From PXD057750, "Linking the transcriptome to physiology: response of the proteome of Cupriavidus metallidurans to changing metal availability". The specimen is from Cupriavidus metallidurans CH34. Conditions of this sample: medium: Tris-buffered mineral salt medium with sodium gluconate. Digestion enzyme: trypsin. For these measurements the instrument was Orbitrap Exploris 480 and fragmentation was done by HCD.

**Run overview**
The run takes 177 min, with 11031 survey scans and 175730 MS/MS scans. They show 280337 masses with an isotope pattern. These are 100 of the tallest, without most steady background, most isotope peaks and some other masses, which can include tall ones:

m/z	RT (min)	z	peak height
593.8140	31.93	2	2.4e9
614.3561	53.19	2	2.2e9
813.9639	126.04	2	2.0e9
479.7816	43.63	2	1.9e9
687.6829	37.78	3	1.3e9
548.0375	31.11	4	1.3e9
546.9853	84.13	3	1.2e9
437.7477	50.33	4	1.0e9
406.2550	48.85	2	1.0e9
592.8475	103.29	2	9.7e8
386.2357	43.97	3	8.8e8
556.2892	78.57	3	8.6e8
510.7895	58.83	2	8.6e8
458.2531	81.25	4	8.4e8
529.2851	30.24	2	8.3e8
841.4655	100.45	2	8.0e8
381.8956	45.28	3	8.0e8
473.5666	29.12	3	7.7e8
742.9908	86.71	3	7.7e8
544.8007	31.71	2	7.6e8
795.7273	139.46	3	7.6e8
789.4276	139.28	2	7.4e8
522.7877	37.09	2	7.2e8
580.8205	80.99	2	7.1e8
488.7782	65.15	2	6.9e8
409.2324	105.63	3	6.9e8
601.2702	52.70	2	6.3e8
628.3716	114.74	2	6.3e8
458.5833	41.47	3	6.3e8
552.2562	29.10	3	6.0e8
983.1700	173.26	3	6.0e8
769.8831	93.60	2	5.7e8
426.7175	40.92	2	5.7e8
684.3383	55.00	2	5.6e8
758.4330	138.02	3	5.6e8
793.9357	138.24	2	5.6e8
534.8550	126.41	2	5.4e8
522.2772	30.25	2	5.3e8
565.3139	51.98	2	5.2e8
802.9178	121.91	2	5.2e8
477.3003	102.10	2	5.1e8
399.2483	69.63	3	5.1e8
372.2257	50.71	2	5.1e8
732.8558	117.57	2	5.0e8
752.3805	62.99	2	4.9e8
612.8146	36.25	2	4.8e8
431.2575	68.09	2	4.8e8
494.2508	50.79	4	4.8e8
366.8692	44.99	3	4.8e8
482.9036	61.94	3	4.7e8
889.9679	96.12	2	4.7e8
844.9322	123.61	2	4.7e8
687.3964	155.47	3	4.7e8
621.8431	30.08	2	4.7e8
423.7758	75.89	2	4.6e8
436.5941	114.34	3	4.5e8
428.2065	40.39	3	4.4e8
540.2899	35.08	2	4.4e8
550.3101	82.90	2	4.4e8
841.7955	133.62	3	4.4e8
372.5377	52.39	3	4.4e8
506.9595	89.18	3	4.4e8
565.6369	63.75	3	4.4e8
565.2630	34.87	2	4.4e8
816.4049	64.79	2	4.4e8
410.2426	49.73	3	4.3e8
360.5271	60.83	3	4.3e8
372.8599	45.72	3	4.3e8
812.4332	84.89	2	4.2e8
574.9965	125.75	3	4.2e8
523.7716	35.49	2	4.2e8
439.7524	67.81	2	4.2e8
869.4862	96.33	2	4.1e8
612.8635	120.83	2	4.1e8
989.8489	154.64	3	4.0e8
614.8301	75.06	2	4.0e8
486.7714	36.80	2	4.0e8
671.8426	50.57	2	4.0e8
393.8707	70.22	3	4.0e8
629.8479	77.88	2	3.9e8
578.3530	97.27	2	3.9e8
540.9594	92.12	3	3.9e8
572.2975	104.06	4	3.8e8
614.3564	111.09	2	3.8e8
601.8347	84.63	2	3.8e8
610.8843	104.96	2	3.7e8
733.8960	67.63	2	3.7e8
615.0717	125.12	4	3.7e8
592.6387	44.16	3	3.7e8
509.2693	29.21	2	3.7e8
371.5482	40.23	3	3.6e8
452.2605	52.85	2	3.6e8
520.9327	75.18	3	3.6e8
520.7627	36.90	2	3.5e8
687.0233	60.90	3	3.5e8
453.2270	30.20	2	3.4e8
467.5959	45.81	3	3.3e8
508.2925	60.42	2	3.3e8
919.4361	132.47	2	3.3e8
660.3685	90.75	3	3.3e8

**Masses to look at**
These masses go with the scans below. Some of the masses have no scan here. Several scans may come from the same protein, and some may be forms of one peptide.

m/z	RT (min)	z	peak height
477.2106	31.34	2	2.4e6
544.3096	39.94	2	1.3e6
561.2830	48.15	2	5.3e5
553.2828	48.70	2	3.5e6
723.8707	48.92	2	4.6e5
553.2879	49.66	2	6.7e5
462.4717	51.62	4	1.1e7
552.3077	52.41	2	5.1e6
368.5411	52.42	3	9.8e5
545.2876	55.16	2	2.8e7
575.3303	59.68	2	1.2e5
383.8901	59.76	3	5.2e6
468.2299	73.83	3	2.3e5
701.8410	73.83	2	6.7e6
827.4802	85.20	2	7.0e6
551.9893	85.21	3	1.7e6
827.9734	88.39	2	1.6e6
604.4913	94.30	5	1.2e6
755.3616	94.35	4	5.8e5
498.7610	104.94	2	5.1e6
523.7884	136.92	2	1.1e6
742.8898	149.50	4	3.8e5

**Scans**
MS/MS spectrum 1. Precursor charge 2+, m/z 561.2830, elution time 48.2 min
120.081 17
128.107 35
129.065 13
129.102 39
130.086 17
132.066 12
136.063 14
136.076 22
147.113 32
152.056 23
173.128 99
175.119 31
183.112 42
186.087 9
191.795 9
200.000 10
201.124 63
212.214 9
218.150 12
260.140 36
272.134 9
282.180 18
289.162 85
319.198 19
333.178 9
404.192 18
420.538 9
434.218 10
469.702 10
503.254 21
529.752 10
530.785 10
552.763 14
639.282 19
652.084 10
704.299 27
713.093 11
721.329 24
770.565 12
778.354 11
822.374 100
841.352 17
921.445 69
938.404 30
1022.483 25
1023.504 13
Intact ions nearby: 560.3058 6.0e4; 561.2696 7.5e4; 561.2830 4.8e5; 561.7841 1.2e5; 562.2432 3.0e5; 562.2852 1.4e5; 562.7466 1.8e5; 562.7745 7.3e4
Assignments: 173.128 a(2), 175.119 y(1), 183.112 b(2)-H2O, 201.124 b(2), 272.134 y(2)-NH3, 282.180 b(3)-H2O, 289.162 y(2), 404.192 y(3), 503.254 y(4), 552.763 p-NH3(2+), 704.299 y(5)-NH3, 721.329 y(5), 822.374 y(6), 921.445 y(7), 1022.483 y(8)
Rank 1: VTVTW[+31.9898]VDNR [probable, 90%]
From: Sulfur oxidation protein (SoxZ) (soxZ, Q1LHT2)

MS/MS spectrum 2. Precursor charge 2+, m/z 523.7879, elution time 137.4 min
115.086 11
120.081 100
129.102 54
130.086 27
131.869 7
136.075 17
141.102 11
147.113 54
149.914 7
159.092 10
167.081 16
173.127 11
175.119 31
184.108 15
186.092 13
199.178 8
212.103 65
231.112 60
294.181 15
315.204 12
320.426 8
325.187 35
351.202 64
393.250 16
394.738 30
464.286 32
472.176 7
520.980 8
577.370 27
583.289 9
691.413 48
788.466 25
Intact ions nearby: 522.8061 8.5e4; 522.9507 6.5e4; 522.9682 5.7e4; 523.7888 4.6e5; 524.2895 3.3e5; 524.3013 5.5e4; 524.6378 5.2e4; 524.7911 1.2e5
Assignments: 120.081 imm(F), 129.102 y(1)-H2O, 130.086 y(1)-NH3, 147.113 y(1), 184.108 int(PN-CO), 212.103 int(PN), 231.112 a(2), 294.181 y(2), 325.187 int(PNL), 351.202 y(3), 394.738 y(7)(2+), 464.286 y(4), 577.370 y(5), 583.289 b(5), 691.413 y(6), 788.466 y(7)
Rank 1: [-17.0265]-QFPNLIGFK [confident, 99%]
From: Dihydrodipicolinate synthetase (Rmet_5097, Q1LD20)

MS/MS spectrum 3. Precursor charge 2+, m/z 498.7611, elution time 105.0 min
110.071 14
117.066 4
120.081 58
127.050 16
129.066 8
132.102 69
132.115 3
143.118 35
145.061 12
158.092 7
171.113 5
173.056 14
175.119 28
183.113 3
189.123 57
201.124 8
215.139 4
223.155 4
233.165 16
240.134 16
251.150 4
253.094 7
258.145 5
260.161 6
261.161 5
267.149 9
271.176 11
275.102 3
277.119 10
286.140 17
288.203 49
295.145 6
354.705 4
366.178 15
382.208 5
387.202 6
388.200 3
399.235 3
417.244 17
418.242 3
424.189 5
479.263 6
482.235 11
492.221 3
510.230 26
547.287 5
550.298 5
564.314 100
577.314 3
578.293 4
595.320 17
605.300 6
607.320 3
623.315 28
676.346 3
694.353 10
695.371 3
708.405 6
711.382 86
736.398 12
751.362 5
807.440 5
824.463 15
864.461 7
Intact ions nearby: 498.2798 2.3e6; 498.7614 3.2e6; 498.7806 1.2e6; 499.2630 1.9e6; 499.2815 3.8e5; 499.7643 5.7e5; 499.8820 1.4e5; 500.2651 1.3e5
Assignments: 120.081 imm(F), 145.061 a(2), 158.092 y(1)-NH3, 173.056 b(2), 175.119 y(1), 233.165 int(LF-CO), 258.145 a(3), 261.161 int(LF), 267.149 int(FF-CO), 271.176 y(2)-NH3, 277.119 int(FE), 286.140 b(3), 288.203 y(2), 295.145 int(FF), 399.235 y(3)-H2O, 417.244 y(3), 424.189 int(FFE), 547.287 y(4)-NH3, 564.314 y(4), 694.353 y(5)-NH3, 711.382 y(5), 807.440 y(6)-NH3, 824.463 y(6)
Rank 1: GDLFFELR [confident, 99%]
From: Dihydrodipicolinate synthetase (Rmet_5097, Q1LD20)

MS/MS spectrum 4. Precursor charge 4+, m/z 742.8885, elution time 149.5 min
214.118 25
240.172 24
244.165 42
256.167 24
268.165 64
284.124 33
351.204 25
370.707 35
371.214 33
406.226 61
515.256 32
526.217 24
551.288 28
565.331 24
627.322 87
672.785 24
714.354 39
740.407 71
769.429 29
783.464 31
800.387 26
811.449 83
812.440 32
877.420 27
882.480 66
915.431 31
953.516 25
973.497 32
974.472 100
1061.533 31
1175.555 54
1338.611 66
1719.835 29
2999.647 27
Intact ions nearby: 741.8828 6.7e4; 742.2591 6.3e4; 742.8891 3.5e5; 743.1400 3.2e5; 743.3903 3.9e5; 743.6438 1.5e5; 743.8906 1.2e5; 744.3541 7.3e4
Assignments: 214.118 int(AAA), 256.167 int(LAA), 268.165 int(PAV), 370.707 b(7)(2+), 406.226 b(8)(2+), 551.288 y(5), 565.331 int(PSLPAV), 627.322 b(6), 714.354 y(6), 740.407 b(7), 811.449 b(8), 877.420 y(7), 882.480 b(9), 953.516 b(10), 974.472 y(8), 1175.555 y(10), 1338.611 y(11)
Rank 1: AHFSAILAAAPSLPAVIYNSPYYGFATR [probable, 90%]
From: Dihydrodipicolinate synthetase (Rmet_5097, Q1LD20)

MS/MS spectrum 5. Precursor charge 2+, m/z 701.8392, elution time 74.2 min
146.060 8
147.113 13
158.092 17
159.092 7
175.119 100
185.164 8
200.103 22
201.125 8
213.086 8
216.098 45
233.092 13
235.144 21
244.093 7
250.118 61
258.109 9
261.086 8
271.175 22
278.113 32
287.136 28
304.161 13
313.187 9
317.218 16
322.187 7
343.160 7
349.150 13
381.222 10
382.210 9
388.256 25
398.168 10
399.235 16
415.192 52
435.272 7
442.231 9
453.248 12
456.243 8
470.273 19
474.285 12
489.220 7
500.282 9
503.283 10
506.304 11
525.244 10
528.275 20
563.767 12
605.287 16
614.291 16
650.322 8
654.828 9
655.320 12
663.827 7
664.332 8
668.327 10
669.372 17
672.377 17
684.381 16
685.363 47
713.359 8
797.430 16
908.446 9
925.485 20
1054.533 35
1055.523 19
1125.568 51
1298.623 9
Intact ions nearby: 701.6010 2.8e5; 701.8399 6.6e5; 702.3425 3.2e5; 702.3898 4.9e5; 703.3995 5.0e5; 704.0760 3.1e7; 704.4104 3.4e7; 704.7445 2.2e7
Assignments: 158.092 y(1)-NH3, 175.119 y(1), 250.118 a(2), 261.086 b(2)-NH3, 278.113 b(2), 322.187 y(2), 349.150 b(3), 435.272 y(3), 506.304 y(4), 669.372 y(5), 797.430 y(6), 925.485 y(7), 1054.533 y(8), 1125.568 y(9)
Rank 1: NYAEQQYALFR [confident, 99%]
From: Dihydrodipicolinate synthetase (Rmet_5097, Q1LD20)

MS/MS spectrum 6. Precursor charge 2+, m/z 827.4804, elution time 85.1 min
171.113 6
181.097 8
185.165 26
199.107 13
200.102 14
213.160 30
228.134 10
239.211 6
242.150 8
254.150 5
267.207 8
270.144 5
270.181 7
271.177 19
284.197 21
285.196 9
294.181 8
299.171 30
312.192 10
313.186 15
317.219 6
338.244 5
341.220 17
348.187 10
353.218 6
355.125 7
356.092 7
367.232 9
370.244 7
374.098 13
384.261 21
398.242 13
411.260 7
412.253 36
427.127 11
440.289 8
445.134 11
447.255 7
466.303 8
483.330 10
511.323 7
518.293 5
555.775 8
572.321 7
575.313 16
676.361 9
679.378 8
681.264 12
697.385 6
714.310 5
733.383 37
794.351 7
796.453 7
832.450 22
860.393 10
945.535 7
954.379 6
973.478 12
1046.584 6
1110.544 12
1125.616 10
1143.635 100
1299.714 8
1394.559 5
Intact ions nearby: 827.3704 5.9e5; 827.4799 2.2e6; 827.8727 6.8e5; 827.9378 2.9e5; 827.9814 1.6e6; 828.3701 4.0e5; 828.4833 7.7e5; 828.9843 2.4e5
Assignments: 171.113 int(VA), 181.097 int(PT-H2O), 185.165 a(2), 199.107 int(PT), 200.102 int(AAG), 213.160 b(2), 228.134 int(AGV), 242.150 int(VAA), 254.150 int(GVP), 270.181 int(IVG), 284.197 b(3), 294.181 int(PTI-H2O), 299.171 int(VAAG), 312.192 int(PTI), 348.187 y(3), 384.261 a(5), 411.260 int(VPTI), 412.253 b(5), 447.255 y(4), 483.330 a(6), 511.323 b(6), 518.293 y(5), 572.321 y(12)(2+), 575.313 y(6), 676.361 y(7), 733.383 y(8), 832.450 y(9), 945.535 y(10), 1046.584 y(11), 1125.616 y(12)-H2O, 1143.635 y(12), 1299.714 y(14)
Rank 1: LVAAGVPTIVGTGAVNSK [confident, 99%]
From: Dihydrodipicolinate synthetase (Rmet_5097, Q1LD20)

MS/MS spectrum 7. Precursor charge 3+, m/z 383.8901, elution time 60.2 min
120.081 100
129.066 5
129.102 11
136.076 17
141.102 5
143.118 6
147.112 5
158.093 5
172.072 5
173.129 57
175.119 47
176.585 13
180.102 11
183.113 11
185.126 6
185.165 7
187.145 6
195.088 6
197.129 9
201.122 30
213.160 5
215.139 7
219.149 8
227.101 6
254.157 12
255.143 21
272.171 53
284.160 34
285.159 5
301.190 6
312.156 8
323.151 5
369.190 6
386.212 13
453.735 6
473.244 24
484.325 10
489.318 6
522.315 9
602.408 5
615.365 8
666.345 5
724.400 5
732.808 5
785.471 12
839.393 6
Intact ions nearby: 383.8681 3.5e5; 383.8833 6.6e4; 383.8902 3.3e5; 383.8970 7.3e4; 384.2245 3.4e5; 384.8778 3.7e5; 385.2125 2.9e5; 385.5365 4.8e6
Assignments: 129.102 a(2), 158.093 y(1)-NH3, 175.119 y(1), 255.143 y(2)-NH3, 272.171 y(2), 484.325 y(4), 615.365 y(5), 666.345 b(7), 785.471 y(7)
Rank 1: VGAHGLMVIPR [confident, 99%]
From: Dihydrodipicolinate synthetase (Rmet_5097, Q1LD20)

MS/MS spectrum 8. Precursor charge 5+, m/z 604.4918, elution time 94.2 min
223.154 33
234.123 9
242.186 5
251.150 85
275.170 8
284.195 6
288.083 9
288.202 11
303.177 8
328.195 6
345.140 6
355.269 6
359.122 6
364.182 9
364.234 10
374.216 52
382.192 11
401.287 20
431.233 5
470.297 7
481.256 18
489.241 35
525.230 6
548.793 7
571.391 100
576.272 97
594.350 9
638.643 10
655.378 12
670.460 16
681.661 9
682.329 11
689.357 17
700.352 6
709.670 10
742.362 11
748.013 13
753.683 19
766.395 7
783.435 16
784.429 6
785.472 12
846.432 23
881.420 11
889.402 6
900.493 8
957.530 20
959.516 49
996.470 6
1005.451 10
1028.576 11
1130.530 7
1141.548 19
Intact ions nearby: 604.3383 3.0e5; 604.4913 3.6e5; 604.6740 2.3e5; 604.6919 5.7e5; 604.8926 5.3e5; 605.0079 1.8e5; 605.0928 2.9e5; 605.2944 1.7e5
Assignments: 223.154 a(2), 251.150 b(2), 288.083 int(N[+0.9840]GD), 303.177 y(2), 345.140 int(NET), 364.182 b(3)-H2O, 374.216 y(3), 382.192 b(3), 481.256 b(4), 489.241 y(4), 576.272 y(5), 594.350 b(5), 638.643 b(16)(3+), 681.661 b(17)(3+), 689.357 y(6), 753.683 b(19)(3+), 766.395 b(7), 881.420 b(8), 996.470 y(17)-H2O(2+), 1005.451 y(17)(2+)
Rank 1: HLMVLN[+0.9840]GDKEYTLHFNETDALSDAQR [probable, 95%]
From: Dihydrodipicolinate synthetase (Rmet_5097, Q1LD20)

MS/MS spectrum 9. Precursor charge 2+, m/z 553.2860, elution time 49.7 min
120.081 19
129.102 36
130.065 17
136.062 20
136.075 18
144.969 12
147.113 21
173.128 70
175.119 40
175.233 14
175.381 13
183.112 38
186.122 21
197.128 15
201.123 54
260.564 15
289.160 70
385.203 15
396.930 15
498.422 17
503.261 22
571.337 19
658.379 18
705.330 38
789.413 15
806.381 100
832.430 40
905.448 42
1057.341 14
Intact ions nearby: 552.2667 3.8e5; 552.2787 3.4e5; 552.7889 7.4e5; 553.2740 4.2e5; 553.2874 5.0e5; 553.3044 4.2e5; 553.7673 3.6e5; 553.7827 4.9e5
Compared with scan 1, this peptide measures about 15.99 Da lighter. Recurring here: scan 1's b(2), y(1), y(2) and y(4). Shifted by that mass: that scan's y(5) to 705.330, y(6) to 806.381, y(7) to 905.448.
Assignments: 173.128 a(2), 175.119 y(1), 183.112 b(2)-H2O, 201.123 b(2), 289.160 y(2), 503.261 y(4), 705.330 y(5), 806.381 y(6), 905.448 y(7)
Rank 1: VTVTW[+15.9949]VDNR [probable, 90%]
From: Sulfur oxidation protein (SoxZ) (soxZ, Q1LHT2)

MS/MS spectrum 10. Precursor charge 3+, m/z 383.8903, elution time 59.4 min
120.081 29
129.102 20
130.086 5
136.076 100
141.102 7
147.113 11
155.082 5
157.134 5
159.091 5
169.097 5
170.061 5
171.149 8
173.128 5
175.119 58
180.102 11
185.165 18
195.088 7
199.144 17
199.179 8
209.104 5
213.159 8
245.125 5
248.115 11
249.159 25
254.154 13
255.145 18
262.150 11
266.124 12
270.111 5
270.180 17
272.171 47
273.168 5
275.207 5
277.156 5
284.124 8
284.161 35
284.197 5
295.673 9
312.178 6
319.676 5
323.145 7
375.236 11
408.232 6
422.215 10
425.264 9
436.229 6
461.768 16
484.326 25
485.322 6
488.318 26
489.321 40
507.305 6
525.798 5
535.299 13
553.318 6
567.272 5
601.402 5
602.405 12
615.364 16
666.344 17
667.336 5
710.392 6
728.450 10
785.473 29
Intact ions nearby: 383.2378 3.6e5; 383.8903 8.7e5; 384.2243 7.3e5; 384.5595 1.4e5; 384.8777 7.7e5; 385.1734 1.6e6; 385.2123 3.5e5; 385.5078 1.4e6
Same precursor as scan 7. The peaks in common include that scan's b(7), y(1), y(2), y(4), y(5) and y(7).
Assignments: 129.102 a(2), 175.119 y(1), 255.145 y(2)-NH3, 266.124 int(GAH), 272.171 y(2), 323.145 int(GAHG), 422.215 b(5), 461.768 y(8)(2+), 484.326 y(4), 507.305 a(6), 525.798 y(10)(2+), 535.299 b(6), 615.364 y(5), 666.344 b(7), 728.450 y(6), 785.473 y(7)
Rank 1: VGAHGLMVIPR [confident, 99%]
From: Dihydrodipicolinate synthetase (Rmet_5097, Q1LD20)

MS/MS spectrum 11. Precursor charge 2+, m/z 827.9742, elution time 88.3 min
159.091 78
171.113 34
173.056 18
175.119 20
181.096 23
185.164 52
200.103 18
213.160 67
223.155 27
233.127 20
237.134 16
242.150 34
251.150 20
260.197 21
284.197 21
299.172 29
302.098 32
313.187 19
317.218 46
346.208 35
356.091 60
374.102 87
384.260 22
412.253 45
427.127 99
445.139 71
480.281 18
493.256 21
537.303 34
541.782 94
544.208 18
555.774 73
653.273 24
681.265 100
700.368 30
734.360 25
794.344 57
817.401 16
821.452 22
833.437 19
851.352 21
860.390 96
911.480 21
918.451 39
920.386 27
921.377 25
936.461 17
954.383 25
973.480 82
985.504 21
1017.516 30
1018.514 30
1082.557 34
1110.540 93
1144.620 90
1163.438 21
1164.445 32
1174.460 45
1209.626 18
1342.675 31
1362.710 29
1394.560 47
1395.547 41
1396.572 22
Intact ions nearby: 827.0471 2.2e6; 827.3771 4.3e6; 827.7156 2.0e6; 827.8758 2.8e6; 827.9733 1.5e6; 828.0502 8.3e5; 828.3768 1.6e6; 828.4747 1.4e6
Assignments: 185.164 a(2), 213.160 b(2), 284.197 b(3), 384.260 a(5), 412.253 b(5), 734.360 y(8), 833.437 y(9), 1144.620 y(12)
Rank 1: LVAAGVPTIVGTGAVN[+0.9840]SK [possible, 45%]
From: Dihydrodipicolinate synthetase (Rmet_5097, Q1LD20), if the peptide is right

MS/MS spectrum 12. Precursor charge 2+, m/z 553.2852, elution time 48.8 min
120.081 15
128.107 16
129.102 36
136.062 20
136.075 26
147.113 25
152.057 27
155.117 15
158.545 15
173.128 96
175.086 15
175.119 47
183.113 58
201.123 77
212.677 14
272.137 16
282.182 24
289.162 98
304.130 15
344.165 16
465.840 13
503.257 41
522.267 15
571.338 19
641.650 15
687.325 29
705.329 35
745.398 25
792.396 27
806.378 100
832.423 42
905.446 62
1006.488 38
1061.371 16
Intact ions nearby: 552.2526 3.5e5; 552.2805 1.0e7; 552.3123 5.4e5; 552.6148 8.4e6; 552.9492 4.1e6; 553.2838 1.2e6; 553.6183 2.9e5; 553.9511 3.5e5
Same precursor as scan 9. Recurring here: scan 9's b(2), y(1), y(2), y(4), y(5), y(6) and y(7).
Assignments: 173.128 a(2), 175.119 y(1), 183.113 b(2)-H2O, 201.123 b(2), 272.137 y(2)-NH3, 282.182 b(3)-H2O, 289.162 y(2), 304.130 int(TW[+15.9949]), 344.165 y(5)-H2O(2+), 503.257 y(4), 687.325 y(5)-H2O, 705.329 y(5), 806.378 y(6), 905.446 y(7), 1006.488 y(8)
Rank 1: VTVTW[+15.9949]VDNR [probable, 90%]
From: Sulfur oxidation protein (SoxZ) (soxZ, Q1LHT2)

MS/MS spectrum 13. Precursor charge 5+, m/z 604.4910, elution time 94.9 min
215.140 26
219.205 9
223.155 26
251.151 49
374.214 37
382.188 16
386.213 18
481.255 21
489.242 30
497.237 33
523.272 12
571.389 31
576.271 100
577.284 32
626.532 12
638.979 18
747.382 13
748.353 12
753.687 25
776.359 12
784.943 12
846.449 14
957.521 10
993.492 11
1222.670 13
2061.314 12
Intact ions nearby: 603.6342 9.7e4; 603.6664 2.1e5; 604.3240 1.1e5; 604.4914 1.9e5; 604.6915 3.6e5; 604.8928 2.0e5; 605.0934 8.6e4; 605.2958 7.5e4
The same precursor as scan 8. Recurring here: that scan's b(2), b(3), b(4), b(19)(3+), y(3), y(4) and y(5).
Assignments: 215.140 int(TL), 223.155 a(2), 251.151 b(2), 374.214 y(3), 382.188 b(3), 481.255 b(4), 489.242 y(4), 576.271 y(5), 753.687 b(19)(3+)
Rank 1: HLMVLN[+0.9840]GDKEYTLHFNETDALSDAQR [likely, 70%] or HLMVLNGDKEYTLHFN[+0.9840]ETDALSDAQR [unlikely, 20%]
From: Dihydrodipicolinate synthetase (Rmet_5097, Q1LD20)

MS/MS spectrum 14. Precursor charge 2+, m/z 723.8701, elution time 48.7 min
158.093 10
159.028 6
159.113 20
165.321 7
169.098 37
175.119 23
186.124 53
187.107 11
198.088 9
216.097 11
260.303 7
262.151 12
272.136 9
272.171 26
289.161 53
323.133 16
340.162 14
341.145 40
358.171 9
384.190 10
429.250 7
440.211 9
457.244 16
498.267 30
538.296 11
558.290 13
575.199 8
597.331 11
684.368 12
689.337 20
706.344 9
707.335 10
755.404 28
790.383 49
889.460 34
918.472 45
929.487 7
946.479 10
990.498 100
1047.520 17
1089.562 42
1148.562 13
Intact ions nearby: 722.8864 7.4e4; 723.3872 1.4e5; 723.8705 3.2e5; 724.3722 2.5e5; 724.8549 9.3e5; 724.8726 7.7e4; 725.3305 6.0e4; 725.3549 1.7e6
Assignments: 158.093 y(1)-NH3, 175.119 y(1), 272.136 y(2)-NH3, 289.161 y(2), 340.162 b(3)-H2O, 341.145 b(3)-NH3, 358.171 b(3), 440.211 b(4)-NH3, 457.244 b(4), 558.290 b(5), 689.337 y(5), 790.383 y(6), 889.460 y(7), 990.498 y(8), 1089.562 y(9)
Rank 1: GDK[+57.0215]VTVTWVDNR [possible, 50%] or [+57.0215]-GDKVTVTWVDNR [unlikely, 20%]
The site of the modification is ambiguous.
From: Sulfur oxidation protein (SoxZ) (soxZ, Q1LHT2), if the peptide is right

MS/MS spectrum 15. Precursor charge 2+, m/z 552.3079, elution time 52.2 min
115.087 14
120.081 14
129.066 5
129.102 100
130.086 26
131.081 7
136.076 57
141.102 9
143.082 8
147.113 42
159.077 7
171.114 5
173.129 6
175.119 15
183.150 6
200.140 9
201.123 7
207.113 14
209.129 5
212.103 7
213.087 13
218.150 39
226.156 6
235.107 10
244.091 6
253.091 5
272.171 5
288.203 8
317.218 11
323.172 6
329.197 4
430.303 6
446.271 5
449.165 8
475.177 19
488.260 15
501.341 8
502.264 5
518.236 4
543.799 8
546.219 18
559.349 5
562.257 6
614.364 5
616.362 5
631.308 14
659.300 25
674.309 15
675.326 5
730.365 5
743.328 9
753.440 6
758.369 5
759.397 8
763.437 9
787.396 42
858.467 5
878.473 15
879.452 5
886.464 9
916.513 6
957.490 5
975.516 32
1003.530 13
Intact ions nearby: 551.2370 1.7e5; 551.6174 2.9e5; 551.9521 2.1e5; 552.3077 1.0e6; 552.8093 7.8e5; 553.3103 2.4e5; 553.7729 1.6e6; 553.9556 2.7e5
Assignments: 120.081 imm(F), 129.102 y(1)-H2O, 130.086 y(1)-NH3, 147.113 y(1), 200.140 y(2)-H2O, 201.123 y(2)-NH3, 209.129 b(2)-NH3, 218.150 y(2), 226.156 b(2), 317.218 y(3), 323.172 b(3)-H2O, 430.303 y(4), 449.165 int(DFDA), 488.260 y(9)(2+), 501.341 y(5), 543.799 p-NH3(2+), 546.219 int(PDFDA), 616.362 y(6), 659.300 int(PDFDAL), 674.309 b(6), 763.437 y(7), 787.396 b(7), 858.467 a(8), 878.473 y(8), 886.464 b(8), 957.490 b(9), 975.516 y(9)
Rank 1: KPDFDALVAK [confident, 99%]
From: Dihydrodipicolinate synthetase (Rmet_5097, Q1LD20)

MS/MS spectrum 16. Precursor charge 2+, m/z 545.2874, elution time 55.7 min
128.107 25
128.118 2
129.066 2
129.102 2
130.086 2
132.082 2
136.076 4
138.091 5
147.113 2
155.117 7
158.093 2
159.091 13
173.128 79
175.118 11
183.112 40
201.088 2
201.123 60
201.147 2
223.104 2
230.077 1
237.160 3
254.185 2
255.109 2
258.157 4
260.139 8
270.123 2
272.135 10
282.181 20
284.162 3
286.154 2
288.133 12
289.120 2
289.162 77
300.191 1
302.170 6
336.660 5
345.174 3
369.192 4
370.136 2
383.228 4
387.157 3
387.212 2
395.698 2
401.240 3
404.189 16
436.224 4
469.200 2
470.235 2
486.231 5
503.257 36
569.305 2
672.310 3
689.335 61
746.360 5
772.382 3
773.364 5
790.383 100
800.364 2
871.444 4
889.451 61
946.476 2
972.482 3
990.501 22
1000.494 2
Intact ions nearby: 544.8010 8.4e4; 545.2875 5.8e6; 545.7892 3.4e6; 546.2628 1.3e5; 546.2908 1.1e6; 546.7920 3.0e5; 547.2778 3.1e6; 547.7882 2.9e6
Relative to scan 12, the neutral mass is about 16.00 Da lighter. The peaks in common include that scan's b(2), y(1), y(2) and y(4). Moved by the same mass: scan 12's y(5) to 689.335, y(6) to 790.383, y(7) to 889.451, y(8) to 990.501.
Assignments: 158.093 y(1)-NH3, 159.091 imm(W), 173.128 a(2), 175.118 y(1), 183.112 b(2)-H2O, 201.123 b(2), 230.077 int(DN), 258.157 int(WV-CO), 260.139 int(TW-CO), 270.123 int(TW-H2O), 272.135 y(2)-NH3, 282.181 b(3)-H2O, 284.162 int(TVT-H2O), 286.154 int(WV), 288.133 int(TW), 289.162 y(2), 300.191 b(3), 302.170 int(TVT), 336.660 y(5)-NH3(2+), 345.174 y(5)(2+), 383.228 b(4)-H2O, 395.698 y(6)(2+), 401.240 b(4), 404.189 y(3), 436.224 y(7)-H2O(2+), 486.231 y(4)-NH3, 503.257 y(4), 569.305 b(5)-H2O, 672.310 y(5)-NH3, 689.335 y(5), 773.364 y(6)-NH3, 790.383 y(6), 871.444 y(7)-H2O, 889.451 y(7), 972.482 y(8)-H2O, 990.501 y(8)
Rank 1: VTVTWVDNR [confident, 99%]
From: Sulfur oxidation protein (SoxZ) (soxZ, Q1LHT2)

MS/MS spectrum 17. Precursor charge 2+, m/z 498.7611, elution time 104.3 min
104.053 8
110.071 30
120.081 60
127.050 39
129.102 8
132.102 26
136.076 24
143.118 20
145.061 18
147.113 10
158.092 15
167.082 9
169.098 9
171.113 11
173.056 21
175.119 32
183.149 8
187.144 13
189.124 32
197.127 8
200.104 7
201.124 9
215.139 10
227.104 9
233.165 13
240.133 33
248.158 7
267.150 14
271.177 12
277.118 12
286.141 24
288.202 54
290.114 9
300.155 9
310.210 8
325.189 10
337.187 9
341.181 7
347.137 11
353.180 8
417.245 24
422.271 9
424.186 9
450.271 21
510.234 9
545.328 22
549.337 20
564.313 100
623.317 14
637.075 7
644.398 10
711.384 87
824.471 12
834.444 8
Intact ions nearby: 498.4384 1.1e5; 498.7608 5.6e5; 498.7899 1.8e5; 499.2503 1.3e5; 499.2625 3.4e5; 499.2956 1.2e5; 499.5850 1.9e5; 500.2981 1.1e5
Same precursor as scan 3. Recurring here: scan 3's b(2), b(3), y(1), y(2), y(3), y(4), y(5) and y(6).
Assignments: 120.081 imm(F), 145.061 a(2), 158.092 y(1)-NH3, 173.056 b(2), 175.119 y(1), 271.177 y(2)-NH3, 277.118 int(FE), 286.141 b(3), 288.202 y(2), 417.245 y(3), 424.186 int(FFE), 564.313 y(4), 711.384 y(5), 824.471 y(6)
Rank 1: GDLFFELR [confident, 99%]
From: Dihydrodipicolinate synthetase (Rmet_5097, Q1LD20)

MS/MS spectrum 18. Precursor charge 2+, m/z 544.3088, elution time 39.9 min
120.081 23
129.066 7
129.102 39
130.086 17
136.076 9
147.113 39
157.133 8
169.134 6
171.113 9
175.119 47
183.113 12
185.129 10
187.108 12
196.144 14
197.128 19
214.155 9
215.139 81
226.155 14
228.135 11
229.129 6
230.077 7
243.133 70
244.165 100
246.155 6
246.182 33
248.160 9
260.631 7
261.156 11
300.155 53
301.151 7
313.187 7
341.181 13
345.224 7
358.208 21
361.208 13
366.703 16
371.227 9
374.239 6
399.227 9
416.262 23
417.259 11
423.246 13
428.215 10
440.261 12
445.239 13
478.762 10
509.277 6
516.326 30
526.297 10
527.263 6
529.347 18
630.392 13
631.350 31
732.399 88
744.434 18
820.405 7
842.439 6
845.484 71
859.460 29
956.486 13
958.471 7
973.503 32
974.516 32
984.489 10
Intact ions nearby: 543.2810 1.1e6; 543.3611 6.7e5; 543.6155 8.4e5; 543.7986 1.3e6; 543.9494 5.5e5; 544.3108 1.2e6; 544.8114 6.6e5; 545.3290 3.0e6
Assignments: 129.102 y(1)-H2O, 130.086 y(1)-NH3, 147.113 y(1), 183.113 b(2)-H2O, 246.182 y(2), 361.208 y(3), 478.762 y(10)-H2O(2+), 631.350 y(7), 842.439 b(9), 974.516 y(10)
Rank 1: LSKQAAAGDVK [likely, 75%]
From: Dihydrodipicolinate synthetase (Rmet_5097, Q1LD20), if the peptide is right
Another precursor seems to contribute: INDNTLAVAR, charge 2, m/z 543.80; its peaks: 175.119 y(1), 228.135 b(2), 246.155 y(2), 345.224 y(3), 416.262 y(4), 529.347 y(5), 630.392 y(6), 744.434 y(7), 859.460 y(8), 973.503 y(9)

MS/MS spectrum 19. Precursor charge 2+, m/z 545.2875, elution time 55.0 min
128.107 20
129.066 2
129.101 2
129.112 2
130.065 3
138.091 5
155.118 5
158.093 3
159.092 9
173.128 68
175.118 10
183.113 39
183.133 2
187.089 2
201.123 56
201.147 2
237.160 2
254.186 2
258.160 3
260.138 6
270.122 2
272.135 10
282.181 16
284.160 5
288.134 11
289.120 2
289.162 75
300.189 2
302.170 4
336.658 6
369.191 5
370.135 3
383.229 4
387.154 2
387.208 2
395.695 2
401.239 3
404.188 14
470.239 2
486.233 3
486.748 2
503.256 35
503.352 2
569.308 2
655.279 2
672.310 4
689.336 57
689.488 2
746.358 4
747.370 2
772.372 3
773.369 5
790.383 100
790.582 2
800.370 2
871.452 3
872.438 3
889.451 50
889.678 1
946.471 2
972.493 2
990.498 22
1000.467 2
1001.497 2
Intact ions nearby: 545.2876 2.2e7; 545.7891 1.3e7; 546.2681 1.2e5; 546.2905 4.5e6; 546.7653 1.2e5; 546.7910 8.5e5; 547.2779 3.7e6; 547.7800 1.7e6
The same precursor as scan 16. The peaks in common include that scan's y(2), y(3), y(4), y(5), y(6), y(6)(2+), y(7) and y(8).
Assignments: 129.112 imm(R), 158.093 y(1)-NH3, 159.092 imm(W), 173.128 a(2), 175.118 y(1), 183.113 b(2)-H2O, 201.123 b(2), 260.138 int(TW-CO), 270.122 int(TW-H2O), 272.135 y(2)-NH3, 282.181 b(3)-H2O, 284.160 int(TVT-H2O), 288.134 int(TW), 289.162 y(2), 300.189 b(3), 302.170 int(TVT), 336.658 y(5)-NH3(2+), 383.229 b(4)-H2O, 395.695 y(6)(2+), 401.239 b(4), 404.188 y(3), 486.233 y(4)-NH3, 486.748 y(8)-H2O(2+), 503.256 y(4), 569.308 b(5)-H2O, 672.310 y(5)-NH3, 689.336 y(5), 772.372 y(6)-H2O, 790.383 y(6), 889.451 y(7), 972.493 y(8)-H2O, 990.498 y(8)
Rank 1: VTVTWVDNR [confident, 99%]
From: Sulfur oxidation protein (SoxZ) (soxZ, Q1LHT2)

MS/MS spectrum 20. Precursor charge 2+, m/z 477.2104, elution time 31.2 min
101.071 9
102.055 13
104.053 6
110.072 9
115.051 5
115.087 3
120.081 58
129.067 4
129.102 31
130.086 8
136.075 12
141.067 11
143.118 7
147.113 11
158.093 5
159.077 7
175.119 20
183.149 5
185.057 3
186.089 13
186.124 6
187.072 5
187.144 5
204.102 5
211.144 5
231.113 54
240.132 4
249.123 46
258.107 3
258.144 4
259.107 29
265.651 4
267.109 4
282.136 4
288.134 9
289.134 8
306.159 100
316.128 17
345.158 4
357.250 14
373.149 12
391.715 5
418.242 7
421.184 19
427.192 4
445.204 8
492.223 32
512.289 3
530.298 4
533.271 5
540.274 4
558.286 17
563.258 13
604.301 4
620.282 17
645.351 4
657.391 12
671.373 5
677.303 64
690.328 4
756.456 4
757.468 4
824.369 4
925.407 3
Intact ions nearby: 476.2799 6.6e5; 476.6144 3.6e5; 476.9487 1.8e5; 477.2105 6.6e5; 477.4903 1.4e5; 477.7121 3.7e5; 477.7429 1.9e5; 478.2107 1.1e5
Assignments: 101.071 int(GA-CO), 102.055 a(1), 104.053 imm(M), 115.051 int(GG), 120.081 imm(F), 129.067 int(GA), 158.093 y(1)-NH3, 159.077 int(AD-CO), 175.119 y(1), 186.089 int(GGA), 187.072 int(AD), 249.123 a(2), 258.107 int(AAD), 259.107 b(2)-H2O, 282.136 y(5)(2+), 289.134 y(2)-NH3, 306.159 y(2), 316.128 b(3)-H2O, 373.149 b(4)-H2O, 421.184 y(3), 492.223 y(4), 563.258 y(5), 620.282 y(6), 677.303 y(7), 824.369 y(8)
Rank 1: EFGGAADMR [confident, 99%]
From: Dihydrodipicolinate synthetase (Rmet_5097, Q1LD20)

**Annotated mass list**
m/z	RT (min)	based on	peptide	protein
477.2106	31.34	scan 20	EFGGAADMR	Dihydrodipicolinate synthetase (Q1LD20)
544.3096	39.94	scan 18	LSKQAAAGDVK (uncertain)	Dihydrodipicolinate synthetase (Q1LD20), if the peptide is right
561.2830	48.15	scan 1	VTVTW[+31.9898]VDNR	soxZ
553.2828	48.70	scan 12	VTVTW[+15.9949]VDNR	soxZ
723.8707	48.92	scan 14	GDK[+57.0215]VTVTWVDNR (uncertain)	soxZ, if the peptide is right
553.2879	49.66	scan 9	VTVTW[+15.9949]VDNR	soxZ
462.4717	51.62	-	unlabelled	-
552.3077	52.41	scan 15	KPDFDALVAK	Dihydrodipicolinate synthetase (Q1LD20)
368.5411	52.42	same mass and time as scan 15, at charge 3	KPDFDALVAK	Dihydrodipicolinate synthetase (Q1LD20)
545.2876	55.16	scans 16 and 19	VTVTWVDNR	soxZ
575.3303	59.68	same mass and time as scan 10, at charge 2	VGAHGLMVIPR	Dihydrodipicolinate synthetase (Q1LD20)
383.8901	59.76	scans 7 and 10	VGAHGLMVIPR	Dihydrodipicolinate synthetase (Q1LD20)
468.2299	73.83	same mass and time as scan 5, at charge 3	NYAEQQYALFR	Dihydrodipicolinate synthetase (Q1LD20)
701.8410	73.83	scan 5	NYAEQQYALFR	Dihydrodipicolinate synthetase (Q1LD20)
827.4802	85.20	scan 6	LVAAGVPTIVGTGAVNSK	Dihydrodipicolinate synthetase (Q1LD20)
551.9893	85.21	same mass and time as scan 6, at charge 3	LVAAGVPTIVGTGAVNSK	Dihydrodipicolinate synthetase (Q1LD20)
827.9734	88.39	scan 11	LVAAGVPTIVGTGAVN[+0.9840]SK (only a guess)	Dihydrodipicolinate synthetase (Q1LD20), if the peptide is right
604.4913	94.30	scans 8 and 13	HLMVLN[+0.9840]GDKEYTLHFNETDALSDAQR	Dihydrodipicolinate synthetase (Q1LD20)
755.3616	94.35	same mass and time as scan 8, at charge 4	HLMVLN[+0.9840]GDKEYTLHFNETDALSDAQR	Dihydrodipicolinate synthetase (Q1LD20)
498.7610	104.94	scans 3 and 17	GDLFFELR	Dihydrodipicolinate synthetase (Q1LD20)
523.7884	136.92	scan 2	[-17.0265]-QFPNLIGFK	Dihydrodipicolinate synthetase (Q1LD20)
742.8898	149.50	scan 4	AHFSAILAAAPSLPAVIYNSPYYGFATR	Dihydrodipicolinate synthetase (Q1LD20)

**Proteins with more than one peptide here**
- Scans 2, 3, 4, 5, 6, 7, 8, 10, 13, 15, 17 and 20: 9 peptides of Dihydrodipicolinate synthetase (Rmet_5097, Q1LD20). These scans cover residues 22-31, 67-84, 96-106, 119-154, 156-173 and 266-302 of its 314 residues. Scans 11 and 18 may belong here too.